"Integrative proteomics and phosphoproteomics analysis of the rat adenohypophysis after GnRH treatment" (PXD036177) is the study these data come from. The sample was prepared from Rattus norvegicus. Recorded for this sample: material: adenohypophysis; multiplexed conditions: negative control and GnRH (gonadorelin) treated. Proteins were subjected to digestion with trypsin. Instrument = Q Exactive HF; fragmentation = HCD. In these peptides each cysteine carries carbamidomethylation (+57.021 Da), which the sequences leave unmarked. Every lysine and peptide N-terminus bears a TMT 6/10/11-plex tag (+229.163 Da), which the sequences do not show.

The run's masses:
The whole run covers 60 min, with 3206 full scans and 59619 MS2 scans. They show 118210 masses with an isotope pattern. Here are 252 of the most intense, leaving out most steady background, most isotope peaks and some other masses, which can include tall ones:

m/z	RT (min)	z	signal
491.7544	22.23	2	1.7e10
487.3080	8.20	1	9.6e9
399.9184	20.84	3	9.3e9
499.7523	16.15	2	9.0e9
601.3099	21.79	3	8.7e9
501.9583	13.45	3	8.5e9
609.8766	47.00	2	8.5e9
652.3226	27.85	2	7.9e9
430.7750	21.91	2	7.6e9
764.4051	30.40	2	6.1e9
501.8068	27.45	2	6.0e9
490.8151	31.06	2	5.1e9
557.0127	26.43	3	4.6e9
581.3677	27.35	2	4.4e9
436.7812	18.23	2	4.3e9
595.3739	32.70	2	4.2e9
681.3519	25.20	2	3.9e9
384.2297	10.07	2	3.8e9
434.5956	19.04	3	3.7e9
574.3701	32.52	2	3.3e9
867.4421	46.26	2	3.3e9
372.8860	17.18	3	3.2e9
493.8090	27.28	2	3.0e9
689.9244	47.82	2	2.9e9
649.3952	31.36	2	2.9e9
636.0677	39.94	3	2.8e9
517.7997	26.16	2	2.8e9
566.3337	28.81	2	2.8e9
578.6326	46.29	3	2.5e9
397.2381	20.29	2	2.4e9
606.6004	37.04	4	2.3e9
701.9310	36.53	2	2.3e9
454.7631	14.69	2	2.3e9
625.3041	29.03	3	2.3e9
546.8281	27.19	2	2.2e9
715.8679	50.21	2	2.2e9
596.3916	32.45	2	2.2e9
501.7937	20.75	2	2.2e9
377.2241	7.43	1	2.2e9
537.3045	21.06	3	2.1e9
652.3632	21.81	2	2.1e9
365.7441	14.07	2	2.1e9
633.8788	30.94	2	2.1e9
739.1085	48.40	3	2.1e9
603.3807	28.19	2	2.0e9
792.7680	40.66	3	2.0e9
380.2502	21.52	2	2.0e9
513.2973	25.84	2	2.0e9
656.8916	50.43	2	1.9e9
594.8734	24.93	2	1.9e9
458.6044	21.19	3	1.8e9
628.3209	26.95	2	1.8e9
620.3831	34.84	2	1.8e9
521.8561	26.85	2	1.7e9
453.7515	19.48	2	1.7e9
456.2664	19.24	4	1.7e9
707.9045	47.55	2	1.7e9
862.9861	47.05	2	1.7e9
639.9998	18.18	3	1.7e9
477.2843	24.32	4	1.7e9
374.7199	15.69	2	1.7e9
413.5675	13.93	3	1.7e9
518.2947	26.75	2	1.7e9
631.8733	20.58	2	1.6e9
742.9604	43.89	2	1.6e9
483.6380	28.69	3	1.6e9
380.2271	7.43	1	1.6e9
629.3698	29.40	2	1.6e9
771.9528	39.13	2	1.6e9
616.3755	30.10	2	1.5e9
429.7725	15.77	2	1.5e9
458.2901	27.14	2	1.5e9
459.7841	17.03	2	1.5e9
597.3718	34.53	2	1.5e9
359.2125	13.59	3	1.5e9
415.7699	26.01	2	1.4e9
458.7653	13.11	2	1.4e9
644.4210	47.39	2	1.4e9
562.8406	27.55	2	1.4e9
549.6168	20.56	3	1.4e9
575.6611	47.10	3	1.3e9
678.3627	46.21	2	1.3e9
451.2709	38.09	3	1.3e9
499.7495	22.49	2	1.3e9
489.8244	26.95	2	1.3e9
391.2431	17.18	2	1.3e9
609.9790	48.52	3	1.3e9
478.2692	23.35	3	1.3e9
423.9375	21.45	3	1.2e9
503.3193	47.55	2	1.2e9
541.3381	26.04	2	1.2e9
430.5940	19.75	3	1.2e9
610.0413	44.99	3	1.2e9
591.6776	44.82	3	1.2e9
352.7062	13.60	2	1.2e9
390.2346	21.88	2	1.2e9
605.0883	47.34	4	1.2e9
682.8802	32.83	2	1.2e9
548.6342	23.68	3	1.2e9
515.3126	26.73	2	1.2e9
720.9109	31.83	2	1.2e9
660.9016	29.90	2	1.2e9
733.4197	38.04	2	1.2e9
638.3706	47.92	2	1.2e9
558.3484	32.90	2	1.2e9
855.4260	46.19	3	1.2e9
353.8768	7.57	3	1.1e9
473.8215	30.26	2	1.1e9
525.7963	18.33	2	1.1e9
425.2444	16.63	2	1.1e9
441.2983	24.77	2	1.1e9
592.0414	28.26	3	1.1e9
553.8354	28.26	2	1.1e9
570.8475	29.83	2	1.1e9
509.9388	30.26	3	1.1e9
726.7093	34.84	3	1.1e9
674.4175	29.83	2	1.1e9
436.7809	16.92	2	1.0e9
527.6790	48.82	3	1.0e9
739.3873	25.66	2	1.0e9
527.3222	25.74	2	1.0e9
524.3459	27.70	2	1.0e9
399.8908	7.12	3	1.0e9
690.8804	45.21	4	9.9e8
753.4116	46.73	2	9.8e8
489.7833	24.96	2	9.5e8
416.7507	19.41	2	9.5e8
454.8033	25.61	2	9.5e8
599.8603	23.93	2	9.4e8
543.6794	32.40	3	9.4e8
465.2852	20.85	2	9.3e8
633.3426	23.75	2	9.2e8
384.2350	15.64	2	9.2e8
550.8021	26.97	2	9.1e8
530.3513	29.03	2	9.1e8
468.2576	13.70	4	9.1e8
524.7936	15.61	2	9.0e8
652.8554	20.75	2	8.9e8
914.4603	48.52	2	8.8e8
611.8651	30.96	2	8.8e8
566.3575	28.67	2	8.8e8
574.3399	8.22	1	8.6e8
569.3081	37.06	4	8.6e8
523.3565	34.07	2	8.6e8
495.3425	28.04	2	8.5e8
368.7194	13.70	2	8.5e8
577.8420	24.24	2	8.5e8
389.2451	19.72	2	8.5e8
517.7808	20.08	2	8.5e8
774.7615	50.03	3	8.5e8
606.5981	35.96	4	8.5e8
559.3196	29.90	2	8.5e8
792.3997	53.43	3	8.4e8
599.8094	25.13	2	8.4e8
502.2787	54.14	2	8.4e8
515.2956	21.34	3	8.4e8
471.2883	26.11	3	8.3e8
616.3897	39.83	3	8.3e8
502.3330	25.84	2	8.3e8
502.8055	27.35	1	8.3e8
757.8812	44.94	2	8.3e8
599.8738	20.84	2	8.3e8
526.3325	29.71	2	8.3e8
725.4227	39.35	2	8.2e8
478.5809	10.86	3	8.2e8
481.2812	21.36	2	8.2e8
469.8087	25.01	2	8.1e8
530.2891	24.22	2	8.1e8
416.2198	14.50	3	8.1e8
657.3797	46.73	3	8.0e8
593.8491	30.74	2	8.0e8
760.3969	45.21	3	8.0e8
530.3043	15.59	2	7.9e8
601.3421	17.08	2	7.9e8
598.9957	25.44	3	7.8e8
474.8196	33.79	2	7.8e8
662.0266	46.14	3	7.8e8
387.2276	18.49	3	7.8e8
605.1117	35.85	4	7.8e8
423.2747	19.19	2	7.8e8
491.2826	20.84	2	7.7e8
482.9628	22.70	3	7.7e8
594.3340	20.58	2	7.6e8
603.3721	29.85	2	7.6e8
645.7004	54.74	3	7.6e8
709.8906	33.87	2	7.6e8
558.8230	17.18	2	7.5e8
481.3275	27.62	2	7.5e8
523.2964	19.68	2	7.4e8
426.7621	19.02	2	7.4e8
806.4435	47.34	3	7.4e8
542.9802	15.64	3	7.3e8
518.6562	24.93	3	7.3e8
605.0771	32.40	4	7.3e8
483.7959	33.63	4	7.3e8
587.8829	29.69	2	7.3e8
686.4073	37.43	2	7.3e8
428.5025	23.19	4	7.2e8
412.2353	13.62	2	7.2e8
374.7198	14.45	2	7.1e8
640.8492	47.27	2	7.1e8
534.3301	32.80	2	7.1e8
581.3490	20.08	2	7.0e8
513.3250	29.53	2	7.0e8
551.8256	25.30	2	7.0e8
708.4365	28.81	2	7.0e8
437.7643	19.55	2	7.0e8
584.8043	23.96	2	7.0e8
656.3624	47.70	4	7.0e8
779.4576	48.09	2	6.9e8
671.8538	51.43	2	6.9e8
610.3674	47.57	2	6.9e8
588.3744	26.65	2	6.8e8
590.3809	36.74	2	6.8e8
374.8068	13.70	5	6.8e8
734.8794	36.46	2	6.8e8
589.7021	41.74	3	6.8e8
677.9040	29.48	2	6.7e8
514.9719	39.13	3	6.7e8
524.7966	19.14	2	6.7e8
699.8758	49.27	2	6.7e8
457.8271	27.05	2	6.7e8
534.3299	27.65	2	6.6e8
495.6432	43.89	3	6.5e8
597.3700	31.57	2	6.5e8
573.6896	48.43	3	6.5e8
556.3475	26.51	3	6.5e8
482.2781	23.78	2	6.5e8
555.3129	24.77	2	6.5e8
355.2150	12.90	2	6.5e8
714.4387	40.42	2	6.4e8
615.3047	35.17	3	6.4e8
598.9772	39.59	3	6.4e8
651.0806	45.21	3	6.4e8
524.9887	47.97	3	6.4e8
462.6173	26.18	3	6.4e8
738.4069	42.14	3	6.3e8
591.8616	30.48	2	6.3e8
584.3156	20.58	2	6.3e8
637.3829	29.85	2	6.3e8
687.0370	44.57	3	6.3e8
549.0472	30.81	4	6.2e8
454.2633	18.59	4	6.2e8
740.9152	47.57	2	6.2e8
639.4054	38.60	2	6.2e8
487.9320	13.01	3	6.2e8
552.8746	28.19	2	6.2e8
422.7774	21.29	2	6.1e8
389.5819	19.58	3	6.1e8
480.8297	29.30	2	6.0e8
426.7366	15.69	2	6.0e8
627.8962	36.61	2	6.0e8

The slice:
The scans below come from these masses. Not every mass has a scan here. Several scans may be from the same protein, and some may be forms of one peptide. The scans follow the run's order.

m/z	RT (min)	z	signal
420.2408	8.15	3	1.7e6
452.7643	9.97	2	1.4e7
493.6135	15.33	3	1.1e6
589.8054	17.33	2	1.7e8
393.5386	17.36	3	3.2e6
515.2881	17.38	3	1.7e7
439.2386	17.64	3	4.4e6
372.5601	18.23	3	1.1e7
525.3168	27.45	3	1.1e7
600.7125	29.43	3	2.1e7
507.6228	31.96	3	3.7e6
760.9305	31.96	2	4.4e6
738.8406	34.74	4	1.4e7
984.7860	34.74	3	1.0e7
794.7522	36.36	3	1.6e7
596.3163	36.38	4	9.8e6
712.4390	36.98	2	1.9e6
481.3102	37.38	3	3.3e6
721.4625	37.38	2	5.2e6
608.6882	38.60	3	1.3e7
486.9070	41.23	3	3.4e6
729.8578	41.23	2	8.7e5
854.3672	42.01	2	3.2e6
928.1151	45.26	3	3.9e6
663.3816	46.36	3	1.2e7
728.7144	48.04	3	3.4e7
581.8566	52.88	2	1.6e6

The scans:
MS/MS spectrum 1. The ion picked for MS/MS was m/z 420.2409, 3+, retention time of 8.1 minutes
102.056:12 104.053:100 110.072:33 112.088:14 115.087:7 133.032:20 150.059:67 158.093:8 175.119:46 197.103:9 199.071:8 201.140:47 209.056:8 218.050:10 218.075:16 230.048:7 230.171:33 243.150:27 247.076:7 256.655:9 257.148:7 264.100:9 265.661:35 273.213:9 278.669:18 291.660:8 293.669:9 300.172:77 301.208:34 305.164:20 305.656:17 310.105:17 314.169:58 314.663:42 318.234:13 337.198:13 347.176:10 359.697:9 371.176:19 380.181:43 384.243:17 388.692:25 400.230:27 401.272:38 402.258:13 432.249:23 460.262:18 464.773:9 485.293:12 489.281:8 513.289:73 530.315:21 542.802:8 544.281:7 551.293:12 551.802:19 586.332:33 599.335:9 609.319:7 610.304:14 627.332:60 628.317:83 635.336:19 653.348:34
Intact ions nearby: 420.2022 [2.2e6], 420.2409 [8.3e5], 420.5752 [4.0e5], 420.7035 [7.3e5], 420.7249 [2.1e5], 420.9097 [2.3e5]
Assignments:
175.119  y1 +R
489.281  y4 +TVN
586.332  y5 +P
293.669  y5^2+
400.230  y7^2+ +GR
460.262  b2 +TE
337.198  b4^2+ +GR
542.802  b8^2+
158.093  y1-17
102.056  immonium E
112.088  immonium R-17
230.171  tag ion
Best match: TEGRPTVNR
Match probability: 0.35
Other contenders: TEGRPSVQR, 0.25

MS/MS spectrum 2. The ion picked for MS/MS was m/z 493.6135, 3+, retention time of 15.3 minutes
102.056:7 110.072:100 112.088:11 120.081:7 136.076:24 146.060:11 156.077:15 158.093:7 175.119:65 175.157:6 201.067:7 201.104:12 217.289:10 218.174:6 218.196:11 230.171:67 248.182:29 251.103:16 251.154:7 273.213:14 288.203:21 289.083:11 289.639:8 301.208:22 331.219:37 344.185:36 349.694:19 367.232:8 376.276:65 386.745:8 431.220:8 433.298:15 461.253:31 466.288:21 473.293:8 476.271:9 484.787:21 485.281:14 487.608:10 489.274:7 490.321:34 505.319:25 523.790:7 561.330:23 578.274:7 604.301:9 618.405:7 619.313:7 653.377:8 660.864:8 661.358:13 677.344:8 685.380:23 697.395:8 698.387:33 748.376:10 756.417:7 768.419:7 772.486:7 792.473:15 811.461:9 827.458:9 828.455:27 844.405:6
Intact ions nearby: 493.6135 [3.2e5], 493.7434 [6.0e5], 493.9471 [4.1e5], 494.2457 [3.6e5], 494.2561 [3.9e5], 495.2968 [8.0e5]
Assignments:
376.276  y1 +K
505.319  y2 +E
618.405  y3 +I
792.473  y5 +SS
251.154  b2^2+ +RD
344.185  b4^2+ +AD
431.220  b6^2+ +SS
844.405  b6-17
487.608  prec-18^3+
102.056  immonium E
112.088  immonium R-17
230.171  tag ion
Best match: RDADSSIEK
Match probability: 0.75
Protein: Protachykinin-1 (Tac1, P06767), if the peptide is right

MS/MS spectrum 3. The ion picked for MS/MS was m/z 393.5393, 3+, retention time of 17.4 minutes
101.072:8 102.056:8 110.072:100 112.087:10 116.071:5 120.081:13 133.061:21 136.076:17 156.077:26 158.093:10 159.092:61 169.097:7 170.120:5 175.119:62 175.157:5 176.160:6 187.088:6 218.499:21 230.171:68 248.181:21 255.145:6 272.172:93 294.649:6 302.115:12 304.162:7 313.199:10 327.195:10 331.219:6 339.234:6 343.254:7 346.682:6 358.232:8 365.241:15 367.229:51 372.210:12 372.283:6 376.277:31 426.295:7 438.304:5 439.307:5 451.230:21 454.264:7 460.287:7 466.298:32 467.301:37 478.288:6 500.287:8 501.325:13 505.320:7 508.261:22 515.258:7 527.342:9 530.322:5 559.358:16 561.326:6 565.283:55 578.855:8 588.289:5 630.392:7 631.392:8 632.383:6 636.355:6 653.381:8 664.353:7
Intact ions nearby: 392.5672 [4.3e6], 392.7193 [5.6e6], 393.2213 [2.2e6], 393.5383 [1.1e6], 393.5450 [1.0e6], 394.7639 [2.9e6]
Assignments:
175.119  y1 +R
272.172  y2 +P
515.258  y4 +QD
508.261  b2 +YD
565.283  b3 +G
664.353  b4 +V
158.093  y1-17
255.145  y2-17
365.241  a1
636.355  a4
101.072  immonium Q
112.087  immonium R-17
136.076  immonium Y
230.171  tag ion
Best match: YDGVQDPR
Match probability: 0.95
Protein: Membrane-associated progesterone receptor component 1 (Pgrmc1, P70580)

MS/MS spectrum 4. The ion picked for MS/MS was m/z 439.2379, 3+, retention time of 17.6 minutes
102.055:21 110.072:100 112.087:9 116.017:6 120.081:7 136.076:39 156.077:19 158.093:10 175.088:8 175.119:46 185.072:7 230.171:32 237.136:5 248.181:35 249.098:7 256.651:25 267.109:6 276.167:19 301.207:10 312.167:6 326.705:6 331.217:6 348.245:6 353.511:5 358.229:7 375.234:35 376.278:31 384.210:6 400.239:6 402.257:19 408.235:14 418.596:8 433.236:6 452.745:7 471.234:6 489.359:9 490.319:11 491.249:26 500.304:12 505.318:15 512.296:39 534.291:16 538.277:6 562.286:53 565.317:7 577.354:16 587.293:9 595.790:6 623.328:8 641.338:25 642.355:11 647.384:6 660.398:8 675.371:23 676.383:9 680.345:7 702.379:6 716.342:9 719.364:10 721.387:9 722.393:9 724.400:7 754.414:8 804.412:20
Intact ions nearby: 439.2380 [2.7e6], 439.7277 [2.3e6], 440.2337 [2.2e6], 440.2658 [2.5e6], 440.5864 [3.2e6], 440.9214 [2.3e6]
Assignments:
175.119  y1 +R
276.167  y2 +T
375.234  y3 +V
512.296  y4 +H
256.651  y4^2+
641.338  y5 +E
754.414  y6 +L
331.217  b1 +T
491.249  b2 +C
562.286  b3 +A
675.371  b4 +L
804.412  b5 +E
471.234  b6^2+ +H
158.093  y1-17
623.328  y5-18
312.167  y5-18^2+
534.291  a3
433.236  prec-18^3+
237.136  internal-HV
249.098  internal-EH-18
267.109  internal-EH
102.055  immonium E
110.072  immonium H
112.087  immonium R-17
230.171  tag ion
Best match: TCALEHVTR
Match probability: 0.99
Protein: Pleckstrin homology domain containing O2 (Plekho2, D3Z9K4)

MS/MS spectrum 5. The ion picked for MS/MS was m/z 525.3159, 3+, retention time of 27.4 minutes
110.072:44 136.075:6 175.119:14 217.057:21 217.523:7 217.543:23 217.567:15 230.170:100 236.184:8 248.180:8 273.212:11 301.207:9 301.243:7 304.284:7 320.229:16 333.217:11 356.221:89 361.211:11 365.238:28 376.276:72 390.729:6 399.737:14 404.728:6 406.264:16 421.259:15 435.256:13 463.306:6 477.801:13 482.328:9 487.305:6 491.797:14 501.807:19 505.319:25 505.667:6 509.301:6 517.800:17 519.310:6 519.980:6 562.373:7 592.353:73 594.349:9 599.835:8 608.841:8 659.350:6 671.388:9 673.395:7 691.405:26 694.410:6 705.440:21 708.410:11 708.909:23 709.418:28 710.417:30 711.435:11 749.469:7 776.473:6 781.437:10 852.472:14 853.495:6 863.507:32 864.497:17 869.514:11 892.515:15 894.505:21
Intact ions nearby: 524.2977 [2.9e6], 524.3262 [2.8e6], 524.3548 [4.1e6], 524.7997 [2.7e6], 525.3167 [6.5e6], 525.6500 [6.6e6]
Assignments:
376.276  y1 +K
505.319  y2 +E
592.353  y3 +S
705.440  y4 +L
776.473  y5 +A
863.507  y6 +S
711.435  b4
356.221  b4^2+
399.737  b5^2+ +S
869.514  b6 +A
435.256  b6^2+
491.797  b7^2+ +L
599.835  b9^2+ +SE
487.305  y2-18
482.328  b2-17
694.410  b4-17
781.437  b5-17
390.729  b5-18^2+
852.472  b6-17
519.310  prec-18^3+
230.170  tag ion
Best match: RLPDSALSEK
Match probability: 0.99
Protein: Pleckstrin homology domain containing O2 (Plekho2, D3Z9K4)

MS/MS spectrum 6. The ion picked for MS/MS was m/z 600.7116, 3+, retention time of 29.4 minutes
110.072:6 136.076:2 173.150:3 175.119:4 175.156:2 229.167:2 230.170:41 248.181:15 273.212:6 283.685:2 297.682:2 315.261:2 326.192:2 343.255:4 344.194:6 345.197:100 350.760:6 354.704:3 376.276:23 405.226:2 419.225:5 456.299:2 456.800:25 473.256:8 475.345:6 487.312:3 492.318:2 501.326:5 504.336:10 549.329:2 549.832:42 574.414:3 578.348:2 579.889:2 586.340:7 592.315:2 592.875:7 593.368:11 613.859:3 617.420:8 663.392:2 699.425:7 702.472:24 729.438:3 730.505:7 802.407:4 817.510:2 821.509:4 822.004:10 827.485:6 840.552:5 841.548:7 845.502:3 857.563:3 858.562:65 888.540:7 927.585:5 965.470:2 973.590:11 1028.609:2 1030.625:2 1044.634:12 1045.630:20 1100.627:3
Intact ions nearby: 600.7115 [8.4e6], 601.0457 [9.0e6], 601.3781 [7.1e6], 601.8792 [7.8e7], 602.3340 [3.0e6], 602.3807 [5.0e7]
Assignments:
376.276  y1 +K
475.345  y2 +V
574.414  y3 +V
702.472  y5 +GA
888.540  y7 +AN[Deamidated]
729.438  y10^2+ +KPD
343.255  b1 +I
350.760  b2^2+ +K
456.800  b4^2+ +PD
492.318  b5^2+ +A
549.832  b6^2+ +N[Deamidated]
578.348  b7^2+ +G
613.859  b8^2+ +A
663.392  b9^2+ +V
315.261  a1
230.170  tag ion
Best match: IKPDAN[Deamidated]GAVVK
Match probability: 0.99
Protein: RNA helicase (Ddx19b, A0A8I6GAE6)

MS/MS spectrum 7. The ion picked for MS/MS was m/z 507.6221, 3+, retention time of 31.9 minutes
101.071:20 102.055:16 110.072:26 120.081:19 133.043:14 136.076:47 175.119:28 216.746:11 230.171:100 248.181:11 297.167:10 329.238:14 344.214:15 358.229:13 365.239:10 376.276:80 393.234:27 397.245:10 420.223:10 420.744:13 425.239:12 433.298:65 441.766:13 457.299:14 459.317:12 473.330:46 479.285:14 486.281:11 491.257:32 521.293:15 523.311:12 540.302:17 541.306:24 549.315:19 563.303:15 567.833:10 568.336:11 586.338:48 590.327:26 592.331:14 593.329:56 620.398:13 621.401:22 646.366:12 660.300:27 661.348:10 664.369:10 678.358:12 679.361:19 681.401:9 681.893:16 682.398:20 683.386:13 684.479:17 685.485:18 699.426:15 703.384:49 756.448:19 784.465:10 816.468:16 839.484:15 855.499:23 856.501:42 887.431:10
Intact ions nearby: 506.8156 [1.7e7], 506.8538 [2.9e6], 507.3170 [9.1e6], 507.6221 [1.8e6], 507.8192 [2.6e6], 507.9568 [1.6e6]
Assignments:
376.276  y1 +K
433.298  y2 +G
593.329  y3 +C
297.167  y3^2+
664.369  y4 +A
344.214  b1 +N
457.299  b2 +I
586.338  b3 +E
699.426  b4 +L
756.448  b5 +G
568.336  b3-18
682.398  b4-17
839.484  b6-18
102.055  immonium E
133.043  immonium C(cam)
230.171  tag ion
Best match: NIELGTACGK
Match probability: 0.99
Protein: Large ribosomal subunit protein eL30 (Rpl30, P62890)

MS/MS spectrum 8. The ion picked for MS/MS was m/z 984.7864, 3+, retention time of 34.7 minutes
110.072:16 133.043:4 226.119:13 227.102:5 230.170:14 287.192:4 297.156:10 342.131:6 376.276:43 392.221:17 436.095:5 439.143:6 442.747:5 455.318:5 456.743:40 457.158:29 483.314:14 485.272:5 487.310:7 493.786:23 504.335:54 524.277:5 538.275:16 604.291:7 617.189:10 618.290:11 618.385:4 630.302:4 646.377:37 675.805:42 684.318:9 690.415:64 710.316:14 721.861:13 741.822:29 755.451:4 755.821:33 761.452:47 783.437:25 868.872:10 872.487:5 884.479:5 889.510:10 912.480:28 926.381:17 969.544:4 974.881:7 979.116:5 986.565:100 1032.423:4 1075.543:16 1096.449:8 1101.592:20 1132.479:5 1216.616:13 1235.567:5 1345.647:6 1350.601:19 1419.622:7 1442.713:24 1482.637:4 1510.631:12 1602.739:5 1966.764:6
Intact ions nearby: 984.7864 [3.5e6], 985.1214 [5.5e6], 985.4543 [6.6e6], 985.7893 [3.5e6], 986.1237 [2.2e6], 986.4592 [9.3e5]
Assignments:
376.276  y1 +K
504.335  y2 +Q
690.415  y3 +W
761.452  y4 +A
889.510  y5 +Q
986.565  y6 +P
493.786  y6^2+
1101.592  y7 +D
1216.616  y8 +D
1442.713  y10 +PE
721.861  y10^2+
1602.739  y11 +C
287.192  b1 +G
483.314  b3 +PV
646.377  b4 +Y
783.437  b5 +H
392.221  b5^2+
912.480  b6 +E
456.743  b6^2+
1075.543  b7 +Y
538.275  b7^2+
1235.567  b8 +C
618.290  b8^2+
1350.601  b9 +D
675.805  b9^2+
1510.631  b10 +C
755.821  b10^2+
868.872  b12^2+ +PE
926.381  b13^2+ +D
1032.423  b15^2+ +DP
1096.449  b16^2+ +Q
487.310  y2-17
872.487  y5-17
969.544  y6-17
485.272  y6-17^2+
974.881  b14-18^2+
455.318  a3
618.385  a4
884.479  a6
1482.637  a10
979.116  prec-17^3+
226.119  internal-PQ
227.102  internal-PE
297.156  internal-PQA
342.131  internal-PED
436.095  internal-CDC
457.158  internal-PEDD
110.072  immonium H
133.043  immonium C(cam)
230.170  tag ion
Best match: GPVYHEYCDCPEDDPQAWQK
Match probability: 0.99
Protein: Protein O-glucosyltransferase 3 (Poglut3, Q566E5)

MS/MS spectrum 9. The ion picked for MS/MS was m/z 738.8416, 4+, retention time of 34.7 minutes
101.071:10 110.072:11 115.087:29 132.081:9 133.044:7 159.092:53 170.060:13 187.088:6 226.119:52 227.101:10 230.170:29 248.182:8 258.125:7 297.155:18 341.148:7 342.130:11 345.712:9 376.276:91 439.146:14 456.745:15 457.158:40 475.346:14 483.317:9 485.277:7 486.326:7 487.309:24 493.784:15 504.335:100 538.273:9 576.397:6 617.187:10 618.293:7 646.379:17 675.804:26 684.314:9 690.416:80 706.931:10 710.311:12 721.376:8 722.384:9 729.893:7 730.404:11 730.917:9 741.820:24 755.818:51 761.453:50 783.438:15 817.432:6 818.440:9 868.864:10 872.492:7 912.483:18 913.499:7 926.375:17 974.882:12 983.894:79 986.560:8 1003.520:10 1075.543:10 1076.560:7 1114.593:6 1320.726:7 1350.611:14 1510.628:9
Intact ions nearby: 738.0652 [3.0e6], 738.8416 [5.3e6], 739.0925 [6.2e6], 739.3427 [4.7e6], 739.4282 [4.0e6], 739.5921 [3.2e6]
Same neutral mass as scan 8, in a different charge state and at about the same time. Recurring here: that scan's b12^2+, b13^2+, y1, y2, y3, y4, y6 and y6^2+.
Assignments:
376.276  y1 +K
504.335  y2 +Q
690.416  y3 +W
345.712  y3^2+
761.453  y4 +A
986.560  y6 +PQ
493.784  y6^2+
483.317  b3 +GPV
646.379  b4 +Y
783.438  b5 +H
912.483  b6 +E
456.745  b6^2+
1075.543  b7 +Y
538.273  b7^2+
618.293  b8^2+ +C
1350.611  b9 +D
675.804  b9^2+
1510.628  b10 +C
755.818  b10^2+
868.864  b12^2+ +PE
926.375  b13^2+ +D
983.894  b14^2+ +D
486.326  y2-18
487.309  y2-17
872.492  y5-17
485.277  y6-17^2+
974.882  b14-18^2+
226.119  internal-PQ
258.125  internal-AW
297.155  internal-PQA
341.148  internal-DPQ
342.130  internal-PED
457.158  internal-PEDD
101.071  immonium Q
110.072  immonium H
133.044  immonium C(cam)
159.092  immonium W
230.170  tag ion
Best match: GPVYHEYCDCPEDDPQAWQK
Match probability: 0.99
Protein: Protein O-glucosyltransferase 3 (Poglut3, Q566E5)

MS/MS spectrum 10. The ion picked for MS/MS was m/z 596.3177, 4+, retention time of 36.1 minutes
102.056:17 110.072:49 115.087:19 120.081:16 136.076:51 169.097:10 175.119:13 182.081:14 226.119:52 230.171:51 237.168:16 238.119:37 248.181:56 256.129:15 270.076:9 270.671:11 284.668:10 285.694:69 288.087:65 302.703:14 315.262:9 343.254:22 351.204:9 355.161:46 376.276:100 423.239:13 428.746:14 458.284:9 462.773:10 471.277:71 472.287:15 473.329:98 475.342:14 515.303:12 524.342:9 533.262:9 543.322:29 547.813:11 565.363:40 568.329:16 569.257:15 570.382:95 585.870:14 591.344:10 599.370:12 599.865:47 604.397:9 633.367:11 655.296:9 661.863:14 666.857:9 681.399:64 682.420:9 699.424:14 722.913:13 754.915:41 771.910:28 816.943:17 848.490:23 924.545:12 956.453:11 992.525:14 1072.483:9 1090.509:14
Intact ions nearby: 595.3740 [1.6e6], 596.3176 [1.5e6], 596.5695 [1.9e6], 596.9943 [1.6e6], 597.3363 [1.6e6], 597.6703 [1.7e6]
Assignments:
376.276  y1 +K
473.329  y2 +P
237.168  y2^2+
570.382  y3 +P
285.694  y3^2+
699.424  y4 +E
924.545  y6 +PQ
462.773  y6^2+
569.257  b3 +SAT[Phospho]
1090.509  b8
471.277  b3-98
568.329  b4-98
992.525  b8-98
1072.483  b8-18
238.119  internal-PAS-18
256.129  internal-PAS
355.161  internal-PQE
102.056  immonium E
230.171  tag ion
Best match: SAT[Phospho]PPPTEPASLPQEPPK
Match probability: 0.65
Other contenders: S[Phospho]ATPPPTEPASLPQEPPK, 0.25
Protein: G3BP stress granule assembly factor 2 (G3bp2, A0ABK0L449)

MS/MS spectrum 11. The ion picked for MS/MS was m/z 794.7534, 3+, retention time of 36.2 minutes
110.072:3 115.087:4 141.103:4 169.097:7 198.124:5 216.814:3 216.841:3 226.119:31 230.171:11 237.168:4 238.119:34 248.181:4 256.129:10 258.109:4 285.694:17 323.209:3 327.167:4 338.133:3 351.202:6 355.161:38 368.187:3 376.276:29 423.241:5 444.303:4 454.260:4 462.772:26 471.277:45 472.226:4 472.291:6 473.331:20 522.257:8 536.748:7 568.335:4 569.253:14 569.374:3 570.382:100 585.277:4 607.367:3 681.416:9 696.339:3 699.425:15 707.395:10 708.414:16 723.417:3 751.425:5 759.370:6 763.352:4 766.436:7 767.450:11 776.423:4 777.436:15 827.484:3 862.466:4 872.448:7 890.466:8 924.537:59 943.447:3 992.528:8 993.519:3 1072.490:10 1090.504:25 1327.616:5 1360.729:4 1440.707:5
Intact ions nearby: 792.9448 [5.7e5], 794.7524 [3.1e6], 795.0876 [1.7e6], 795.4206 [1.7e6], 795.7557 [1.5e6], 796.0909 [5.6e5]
Assignments:
376.276  y1 +K
473.331  y2 +P
237.168  y2^2+
570.382  y3 +P
285.694  y3^2+
699.425  y4 +E
827.484  y5 +Q
924.537  y6 +P
462.772  y6^2+
569.253  b3 +SAT[Phospho]
1090.504  b8
681.416  y4-18
454.260  y6-17^2+
471.277  b3-98
568.335  b4-98
943.447  b7-18
992.528  b8-98
1072.490  b8-18
1327.616  b11-18
1360.729  b12-98
1440.707  b12-18
141.103  internal-PA-28
169.097  internal-PA
198.124  internal-PQ-28
226.119  internal-PQ
238.119  internal-PAS-18
256.129  internal-PAS
258.109  internal-QE
355.161  internal-PQE
522.257  internal-PPPTE
230.171  tag ion
Best match: SAT[Phospho]PPPTEPASLPQEPPK
Match probability: 0.85
Other contenders: S[Phospho]ATPPPTEPASLPQEPPK, 0.10
Protein: G3BP stress granule assembly factor 2 (G3bp2, A0ABK0L449)

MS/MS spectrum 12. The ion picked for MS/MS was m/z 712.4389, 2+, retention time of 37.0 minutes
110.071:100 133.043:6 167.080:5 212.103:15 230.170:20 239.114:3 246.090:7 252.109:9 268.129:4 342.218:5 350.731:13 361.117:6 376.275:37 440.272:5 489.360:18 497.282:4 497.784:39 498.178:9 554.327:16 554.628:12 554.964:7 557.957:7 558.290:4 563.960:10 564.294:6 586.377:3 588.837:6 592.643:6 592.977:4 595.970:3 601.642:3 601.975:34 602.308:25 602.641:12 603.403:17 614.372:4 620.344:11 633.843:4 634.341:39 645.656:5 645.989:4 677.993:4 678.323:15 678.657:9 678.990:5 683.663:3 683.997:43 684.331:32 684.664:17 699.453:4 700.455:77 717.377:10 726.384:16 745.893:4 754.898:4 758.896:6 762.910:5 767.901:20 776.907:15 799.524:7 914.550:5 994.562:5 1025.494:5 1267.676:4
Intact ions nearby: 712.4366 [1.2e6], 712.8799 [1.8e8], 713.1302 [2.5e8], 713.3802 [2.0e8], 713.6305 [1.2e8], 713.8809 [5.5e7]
Assignments: no assignments
Best match: unknown
Several fragments fit a peptide of similar m/z: KYEDICPSTHNMDVPNIK/4 at m/z 712.88, with y1 376.275, y2 489.360, y3 603.403, y4 700.455, y5 799.524, y6 914.550, b4 994.562, b6 1267.676

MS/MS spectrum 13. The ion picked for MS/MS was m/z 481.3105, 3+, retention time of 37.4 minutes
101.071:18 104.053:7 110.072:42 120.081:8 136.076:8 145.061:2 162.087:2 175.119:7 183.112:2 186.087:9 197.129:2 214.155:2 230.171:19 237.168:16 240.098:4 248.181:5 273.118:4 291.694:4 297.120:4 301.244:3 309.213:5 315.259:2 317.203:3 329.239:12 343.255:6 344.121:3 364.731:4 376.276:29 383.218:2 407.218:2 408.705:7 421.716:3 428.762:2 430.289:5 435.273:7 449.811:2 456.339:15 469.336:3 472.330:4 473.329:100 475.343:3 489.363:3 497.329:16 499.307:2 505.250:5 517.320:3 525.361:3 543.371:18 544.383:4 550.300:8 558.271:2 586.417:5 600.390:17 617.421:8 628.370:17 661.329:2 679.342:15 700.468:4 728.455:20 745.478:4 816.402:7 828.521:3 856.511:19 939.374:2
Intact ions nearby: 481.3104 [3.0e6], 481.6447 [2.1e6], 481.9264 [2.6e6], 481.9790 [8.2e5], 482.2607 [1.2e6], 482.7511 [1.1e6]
Assignments:
376.276  y1 +K
473.329  y2 +P
237.168  y2^2+
586.417  y3 +L
343.255  b1 +I
456.339  b2 +I
543.371  b3 +S
600.390  b4 +G
728.455  b5 +Q
856.511  b6 +Q
525.361  b3-18
315.259  a1
828.521  a6
145.061  internal-SG
186.087  internal-GQ
273.118  internal-SGQ
101.071  immonium Q
230.171  tag ion
Best match: IISGQQLPK
Match probability: 0.99
Protein: 1-phosphatidylinositol 4,5-bisphosphate phosphodiesterase delta-1 (Plcd1, P10688)

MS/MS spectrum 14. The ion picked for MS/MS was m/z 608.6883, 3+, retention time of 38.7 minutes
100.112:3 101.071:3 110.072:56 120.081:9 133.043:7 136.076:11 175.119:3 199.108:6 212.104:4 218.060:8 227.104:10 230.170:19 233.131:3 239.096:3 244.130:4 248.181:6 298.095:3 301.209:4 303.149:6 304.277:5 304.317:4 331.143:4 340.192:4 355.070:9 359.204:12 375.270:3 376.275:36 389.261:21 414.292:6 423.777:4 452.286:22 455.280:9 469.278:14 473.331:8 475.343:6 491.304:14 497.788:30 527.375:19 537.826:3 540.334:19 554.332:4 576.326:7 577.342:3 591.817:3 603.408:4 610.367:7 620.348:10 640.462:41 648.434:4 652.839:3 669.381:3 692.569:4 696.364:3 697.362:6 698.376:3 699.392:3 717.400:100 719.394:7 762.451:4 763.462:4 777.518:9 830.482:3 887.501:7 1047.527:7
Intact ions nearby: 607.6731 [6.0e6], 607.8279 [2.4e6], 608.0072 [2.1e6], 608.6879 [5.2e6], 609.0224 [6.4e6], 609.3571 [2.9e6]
Assignments:
376.275  y1 +K
491.304  y2 +D
620.348  y3 +E
717.400  y4 +P
359.204  y4^2+
830.482  y5 +I
887.501  y6 +G
1047.527  y7 +C
301.209  b1 +A
414.292  b2 +I
527.375  b3 +L
640.462  b4 +L
777.518  b5 +H
389.261  b5^2+
469.278  b6^2+ +C
497.788  b7^2+ +G
554.332  b8^2+ +I
699.392  y4-18
697.362  y10-17^2+
199.108  internal-PE-28
218.060  internal-CG
227.104  internal-PE
298.095  internal-HC
331.143  internal-CGI
110.072  immonium H
133.043  immonium C(cam)
230.170  tag ion
Best match: AILLHCGIPEDK
Match probability: 0.99
Protein: eIF-2-alpha kinase GCN2 (Eif2ak4, D4A7V9)

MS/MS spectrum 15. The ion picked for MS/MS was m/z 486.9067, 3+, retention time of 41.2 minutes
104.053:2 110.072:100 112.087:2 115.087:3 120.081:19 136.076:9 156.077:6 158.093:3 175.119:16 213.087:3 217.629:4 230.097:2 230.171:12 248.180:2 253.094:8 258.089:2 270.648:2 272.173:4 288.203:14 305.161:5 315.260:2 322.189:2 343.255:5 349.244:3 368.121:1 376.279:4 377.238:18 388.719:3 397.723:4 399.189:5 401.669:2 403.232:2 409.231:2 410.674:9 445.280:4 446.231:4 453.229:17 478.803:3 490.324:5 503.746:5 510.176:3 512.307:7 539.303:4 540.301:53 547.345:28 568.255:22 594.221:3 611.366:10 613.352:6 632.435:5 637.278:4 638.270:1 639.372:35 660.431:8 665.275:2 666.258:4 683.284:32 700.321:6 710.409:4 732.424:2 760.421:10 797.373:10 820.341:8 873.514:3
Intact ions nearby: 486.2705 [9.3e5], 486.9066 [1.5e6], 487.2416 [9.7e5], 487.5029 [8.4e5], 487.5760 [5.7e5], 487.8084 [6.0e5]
Assignments:
175.119  y1 +R
322.189  y2 +F
453.229  y3 +M
568.255  y4 +D
683.284  y5 +N[Deamidated]
820.341  y6 +H
410.674  y6^2+
377.238  b1 +F
540.301  b2 +Y
639.372  b3 +V
388.719  b4^2+ +H
446.231  b5^2+ +N[Deamidated]
503.746  b6^2+ +D
158.093  y1-17
305.161  y2-17
665.275  y5-18
666.258  y5-17
401.669  y6-18^2+
349.244  a1
512.307  a2
253.094  internal-HN[Deamidated]
368.121  internal-HN[Deamidated]D
104.053  immonium M
110.072  immonium H
112.087  immonium R-17
120.081  immonium F
136.076  immonium Y
230.171  tag ion
Best match: FYVHN[Deamidated]DMFR
Match probability: 0.99
Protein: G3BP stress granule assembly factor 2 (G3bp2, A0ABK0L449)

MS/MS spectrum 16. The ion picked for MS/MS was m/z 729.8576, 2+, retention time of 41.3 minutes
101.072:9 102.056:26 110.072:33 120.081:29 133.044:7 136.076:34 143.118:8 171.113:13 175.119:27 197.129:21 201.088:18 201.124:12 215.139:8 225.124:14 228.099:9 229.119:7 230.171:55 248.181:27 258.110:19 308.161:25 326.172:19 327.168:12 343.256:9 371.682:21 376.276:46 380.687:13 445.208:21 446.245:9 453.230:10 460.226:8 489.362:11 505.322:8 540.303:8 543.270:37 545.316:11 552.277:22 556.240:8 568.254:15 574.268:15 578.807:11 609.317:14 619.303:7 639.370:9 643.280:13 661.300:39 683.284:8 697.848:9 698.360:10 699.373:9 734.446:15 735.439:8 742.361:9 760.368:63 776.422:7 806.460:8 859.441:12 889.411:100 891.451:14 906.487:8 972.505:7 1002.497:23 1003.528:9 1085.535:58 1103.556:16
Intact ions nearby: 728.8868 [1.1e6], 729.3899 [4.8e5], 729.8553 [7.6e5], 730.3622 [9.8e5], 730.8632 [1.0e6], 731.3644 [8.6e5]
Same neutral mass as scan 15, at another charge and at about the same time. The peaks in common include scan 15's b2, b3, y1, y3, y4 and y5.
Assignments:
175.119  y1 +R
453.230  y3 +MF
568.254  y4 +D
683.284  y5 +N[Deamidated]
540.303  b2 +FY
639.370  b3 +V
776.422  b4 +H
891.451  b5 +N[Deamidated]
110.072  immonium H
120.081  immonium F
136.076  immonium Y
230.171  tag ion
Best match: FYVHN[Deamidated]DMFR
Match probability: 0.75
Protein: G3BP stress granule assembly factor 2 (G3bp2, A0ABK0L449), if the peptide is right

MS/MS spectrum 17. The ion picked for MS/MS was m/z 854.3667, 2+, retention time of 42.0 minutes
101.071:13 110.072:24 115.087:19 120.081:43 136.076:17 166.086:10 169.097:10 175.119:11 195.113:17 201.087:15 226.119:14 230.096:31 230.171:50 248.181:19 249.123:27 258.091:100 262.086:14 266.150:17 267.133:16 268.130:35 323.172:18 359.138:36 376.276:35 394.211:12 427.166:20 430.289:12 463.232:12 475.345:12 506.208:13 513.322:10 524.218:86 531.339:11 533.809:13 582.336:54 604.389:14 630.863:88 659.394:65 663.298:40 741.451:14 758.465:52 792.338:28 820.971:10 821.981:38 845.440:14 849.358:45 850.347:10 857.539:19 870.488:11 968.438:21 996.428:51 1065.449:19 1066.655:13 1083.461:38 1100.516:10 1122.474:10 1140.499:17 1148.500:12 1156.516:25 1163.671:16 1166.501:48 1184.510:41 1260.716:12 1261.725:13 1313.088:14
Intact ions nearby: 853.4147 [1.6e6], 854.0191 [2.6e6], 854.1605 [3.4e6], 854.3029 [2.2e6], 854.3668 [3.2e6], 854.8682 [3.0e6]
Assignments:
166.086  y1 +F
267.133  y2 +T
427.166  y3 +C
524.218  y4 +P
663.298  b4
792.338  b5 +E
849.358  b6 +G
996.428  b7 +F
1083.461  b8 +S
1184.510  b9 +T
249.123  y2-18
506.208  y4-18
1065.449  b8-18
1166.501  b9-18
968.438  a7
1156.516  a9
359.138  internal-TPC
120.081  immonium F
230.171  tag ion
Best match: SCADEGFSTPCTF
Match probability: 0.99
Protein: Protein FAM234A (Fam234a, Q5M7W6)

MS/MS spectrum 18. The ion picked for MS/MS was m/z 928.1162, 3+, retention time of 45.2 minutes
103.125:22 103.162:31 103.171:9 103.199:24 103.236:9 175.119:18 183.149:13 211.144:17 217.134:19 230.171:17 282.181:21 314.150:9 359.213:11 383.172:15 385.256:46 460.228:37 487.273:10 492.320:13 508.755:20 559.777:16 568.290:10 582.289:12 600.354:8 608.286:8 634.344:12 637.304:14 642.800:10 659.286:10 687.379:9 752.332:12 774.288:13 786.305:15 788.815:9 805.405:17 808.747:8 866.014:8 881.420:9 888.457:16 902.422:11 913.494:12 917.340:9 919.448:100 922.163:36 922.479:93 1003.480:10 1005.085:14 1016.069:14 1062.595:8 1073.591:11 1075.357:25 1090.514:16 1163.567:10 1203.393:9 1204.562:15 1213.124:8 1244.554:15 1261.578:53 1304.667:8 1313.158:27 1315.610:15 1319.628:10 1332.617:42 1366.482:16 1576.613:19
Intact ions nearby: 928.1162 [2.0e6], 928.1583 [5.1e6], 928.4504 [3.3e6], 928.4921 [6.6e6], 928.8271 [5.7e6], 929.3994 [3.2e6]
Assignments:
175.119  y1 +R
385.256  y3 +PL
600.354  y5 +SQ
687.379  y6 +S
888.457  y8 +NS
1003.480  y9 +D
1090.514  y10 +S
1204.562  y11 +N
1261.578  y12 +G
1332.617  y13 +A
359.213  b1 +E
487.273  b2 +Q
634.344  b3 +F
805.405  b5 +GN
919.448  b6 +N
1163.567  b8 +PF
1244.554  y12-17
902.422  b6-17
1319.628  b10-18
230.171  tag ion
Best match: EQFGNNPFSSLAGNSDNSSSQPLR
Match probability: 0.99
Protein: Ubiquilin-4 (Ubqln4, D4A3P1)

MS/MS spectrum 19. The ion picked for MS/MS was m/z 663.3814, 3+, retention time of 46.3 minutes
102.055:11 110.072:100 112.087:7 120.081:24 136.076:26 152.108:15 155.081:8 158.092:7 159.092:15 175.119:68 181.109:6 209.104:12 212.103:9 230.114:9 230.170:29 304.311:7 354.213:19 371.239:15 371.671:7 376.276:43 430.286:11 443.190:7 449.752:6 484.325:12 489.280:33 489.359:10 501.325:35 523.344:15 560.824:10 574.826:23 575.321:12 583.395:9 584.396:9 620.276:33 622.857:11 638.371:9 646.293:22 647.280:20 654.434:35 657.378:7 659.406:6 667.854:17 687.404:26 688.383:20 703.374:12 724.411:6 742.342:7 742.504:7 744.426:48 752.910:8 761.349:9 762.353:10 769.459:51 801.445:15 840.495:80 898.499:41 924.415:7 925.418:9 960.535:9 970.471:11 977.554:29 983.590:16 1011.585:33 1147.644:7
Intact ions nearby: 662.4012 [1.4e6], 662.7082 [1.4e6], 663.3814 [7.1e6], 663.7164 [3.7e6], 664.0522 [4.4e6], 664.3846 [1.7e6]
Assignments:
175.119  y1 +R
371.239  y3 +PV
484.325  y4 +L
583.395  y5 +V
654.434  y6 +A
769.459  y7 +D
840.495  y8 +A
977.554  y9 +H
489.280  y9^2+
622.857  y12^2+ +PGL
430.286  b2 +SL
501.325  b3 +A
687.404  b4 +W
744.426  b5 +G
898.499  b7 +PG
1011.585  b8 +L
574.826  b9^2+ +H
667.854  b11^2+ +AD
703.374  b12^2+ +A
752.910  b13^2+ +V
158.092  y1-17
354.213  y3-17
960.535  y9-17
659.406  a4
983.590  a8
657.378  prec-18^3+
155.081  internal-GP
181.109  internal-HA-28
209.104  internal-HA
212.103  internal-GPG
110.072  immonium H
112.087  immonium R-17
159.092  immonium W
230.170  tag ion
Best match: SLAWGPGLHADAVLPVR
Match probability: 0.99
Protein: Protein O-glucosyltransferase 3 (Poglut3, Q566E5)

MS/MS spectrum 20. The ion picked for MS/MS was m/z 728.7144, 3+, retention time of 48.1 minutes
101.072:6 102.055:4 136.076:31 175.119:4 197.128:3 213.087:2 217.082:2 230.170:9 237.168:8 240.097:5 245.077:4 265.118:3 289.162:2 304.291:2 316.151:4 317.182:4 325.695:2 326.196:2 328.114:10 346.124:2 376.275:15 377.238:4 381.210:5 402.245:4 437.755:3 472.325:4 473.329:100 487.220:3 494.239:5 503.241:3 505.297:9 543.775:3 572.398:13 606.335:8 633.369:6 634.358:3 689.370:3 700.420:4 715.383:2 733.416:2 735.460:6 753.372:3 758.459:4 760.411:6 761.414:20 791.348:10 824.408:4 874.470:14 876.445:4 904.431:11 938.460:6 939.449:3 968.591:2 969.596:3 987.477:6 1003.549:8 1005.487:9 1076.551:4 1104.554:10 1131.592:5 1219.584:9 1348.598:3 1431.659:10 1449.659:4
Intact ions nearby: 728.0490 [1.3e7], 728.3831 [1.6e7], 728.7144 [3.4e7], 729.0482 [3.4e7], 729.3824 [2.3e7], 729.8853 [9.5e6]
Assignments:
175.119  y1 +R
289.162  y2 +N
904.431  y15^2+
377.238  b1 +F
505.297  b2 +Q
761.414  b4 +QQ
1003.549  b6 +LE
1131.592  b7 +Q
733.416  a4
101.072  immonium Q
102.055  immonium E
230.170  tag ion
Best match: FQQQLEQLNSM[Oxidation]GFVNR
Match probability: 0.90
Protein: Ubiquilin-4 (Ubqln4, D4A3P1)

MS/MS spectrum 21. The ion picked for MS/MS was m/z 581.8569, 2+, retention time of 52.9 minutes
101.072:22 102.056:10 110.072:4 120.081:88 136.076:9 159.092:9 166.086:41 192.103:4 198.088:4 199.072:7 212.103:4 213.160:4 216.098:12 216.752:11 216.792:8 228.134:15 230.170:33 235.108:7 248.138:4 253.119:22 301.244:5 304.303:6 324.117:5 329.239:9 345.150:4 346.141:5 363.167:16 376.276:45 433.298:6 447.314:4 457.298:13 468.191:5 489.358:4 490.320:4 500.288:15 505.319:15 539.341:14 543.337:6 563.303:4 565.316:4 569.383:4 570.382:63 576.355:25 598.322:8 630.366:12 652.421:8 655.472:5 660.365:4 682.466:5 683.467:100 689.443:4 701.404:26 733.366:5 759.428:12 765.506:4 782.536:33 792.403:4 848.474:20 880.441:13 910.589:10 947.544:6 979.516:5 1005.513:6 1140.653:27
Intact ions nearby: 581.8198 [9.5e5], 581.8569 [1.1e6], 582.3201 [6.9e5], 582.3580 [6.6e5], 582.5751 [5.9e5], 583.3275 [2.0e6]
Assignments:
166.086  y1 +F
253.119  y2 +S
329.239  b1 +V
457.298  b3 +GA
570.382  b4 +L
683.467  b5 +L
782.536  b6 +V
910.589  b7 +Q
235.108  y2-18
363.167  y3-18
301.244  a1
655.472  a5
198.088  internal-QS-18
213.160  internal-LV
216.098  internal-QS
228.134  internal-VQ
101.072  immonium Q
120.081  immonium F
230.170  tag ion
Best match: VGALLVQSF
Match probability: 0.99
Protein: Rho guanine nucleotide exchange factor 17 (Arhgef17, A0A0G2JXT9)

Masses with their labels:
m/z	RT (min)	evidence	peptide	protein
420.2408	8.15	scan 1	TEGRPTVNR (only a guess)	-
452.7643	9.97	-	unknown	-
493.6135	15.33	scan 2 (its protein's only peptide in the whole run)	RDADSSIEK (uncertain)	Tac1, if the peptide is right (rests on one peptide)
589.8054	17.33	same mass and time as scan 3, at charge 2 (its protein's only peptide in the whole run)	YDGVQDPR	Pgrmc1 (rests on one peptide)
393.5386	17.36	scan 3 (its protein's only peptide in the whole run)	YDGVQDPR	Pgrmc1 (rests on one peptide)
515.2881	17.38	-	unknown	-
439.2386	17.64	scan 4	TCALEHVTR	Plekho2
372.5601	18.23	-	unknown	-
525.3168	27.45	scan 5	RLPDSALSEK	Plekho2
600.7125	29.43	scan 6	IKPDAN[Deamidated]GAVVK	Ddx19b
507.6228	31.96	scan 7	NIELGTACGK	Rpl30
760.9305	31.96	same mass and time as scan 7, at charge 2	NIELGTACGK	Rpl30
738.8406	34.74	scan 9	GPVYHEYCDCPEDDPQAWQK	Poglut3
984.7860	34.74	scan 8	GPVYHEYCDCPEDDPQAWQK	Poglut3
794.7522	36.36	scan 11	SAT[Phospho]PPPTEPASLPQEPPK (site uncertain)	G3bp2
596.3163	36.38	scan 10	SAT[Phospho]PPPTEPASLPQEPPK (site uncertain)	G3bp2
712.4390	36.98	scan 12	unknown	-
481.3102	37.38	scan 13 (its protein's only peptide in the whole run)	IISGQQLPK	Plcd1 (rests on one peptide)
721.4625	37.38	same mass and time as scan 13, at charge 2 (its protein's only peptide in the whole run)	IISGQQLPK	Plcd1 (rests on one peptide)
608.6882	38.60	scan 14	AILLHCGIPEDK	Eif2ak4
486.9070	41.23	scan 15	FYVHN[Deamidated]DMFR	G3bp2
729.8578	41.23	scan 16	FYVHN[Deamidated]DMFR (uncertain)	G3bp2, if the peptide is right
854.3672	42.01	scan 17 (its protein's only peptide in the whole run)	SCADEGFSTPCTF	Fam234a (rests on one peptide)
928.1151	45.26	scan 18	EQFGNNPFSSLAGNSDNSSSQPLR	Ubqln4
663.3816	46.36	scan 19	SLAWGPGLHADAVLPVR	Poglut3
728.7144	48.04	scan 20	FQQQLEQLNSM[Oxidation]GFVNR	Ubqln4
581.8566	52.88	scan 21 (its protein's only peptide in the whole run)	VGALLVQSF	Arhgef17 (rests on one peptide)

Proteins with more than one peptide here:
- Scans 4 and 5: 2 peptides of Pleckstrin homology domain containing O2 (Plekho2, D3Z9K4). These scans cover residues 134-142 and 260-269 of its 494 residues.
- Scans 8, 9 and 19: 2 peptides of Protein O-glucosyltransferase 3 (Poglut3, Q566E5). These scans cover residues 32-48 and 134-153 of its 508 residues.
- Scans 10, 11 and 15: 2 peptides of G3BP stress granule assembly factor 2 (G3bp2, A0ABK0L449). These scans cover residues 141-149 and 242-259 of its 499 residues. Scan 16 may belong here too.
- Scans 18 and 20: 2 peptides of Ubiquilin-4 (Ubqln4, D4A3P1). These scans cover residues 293-316 and 553-568 of its 595 residues.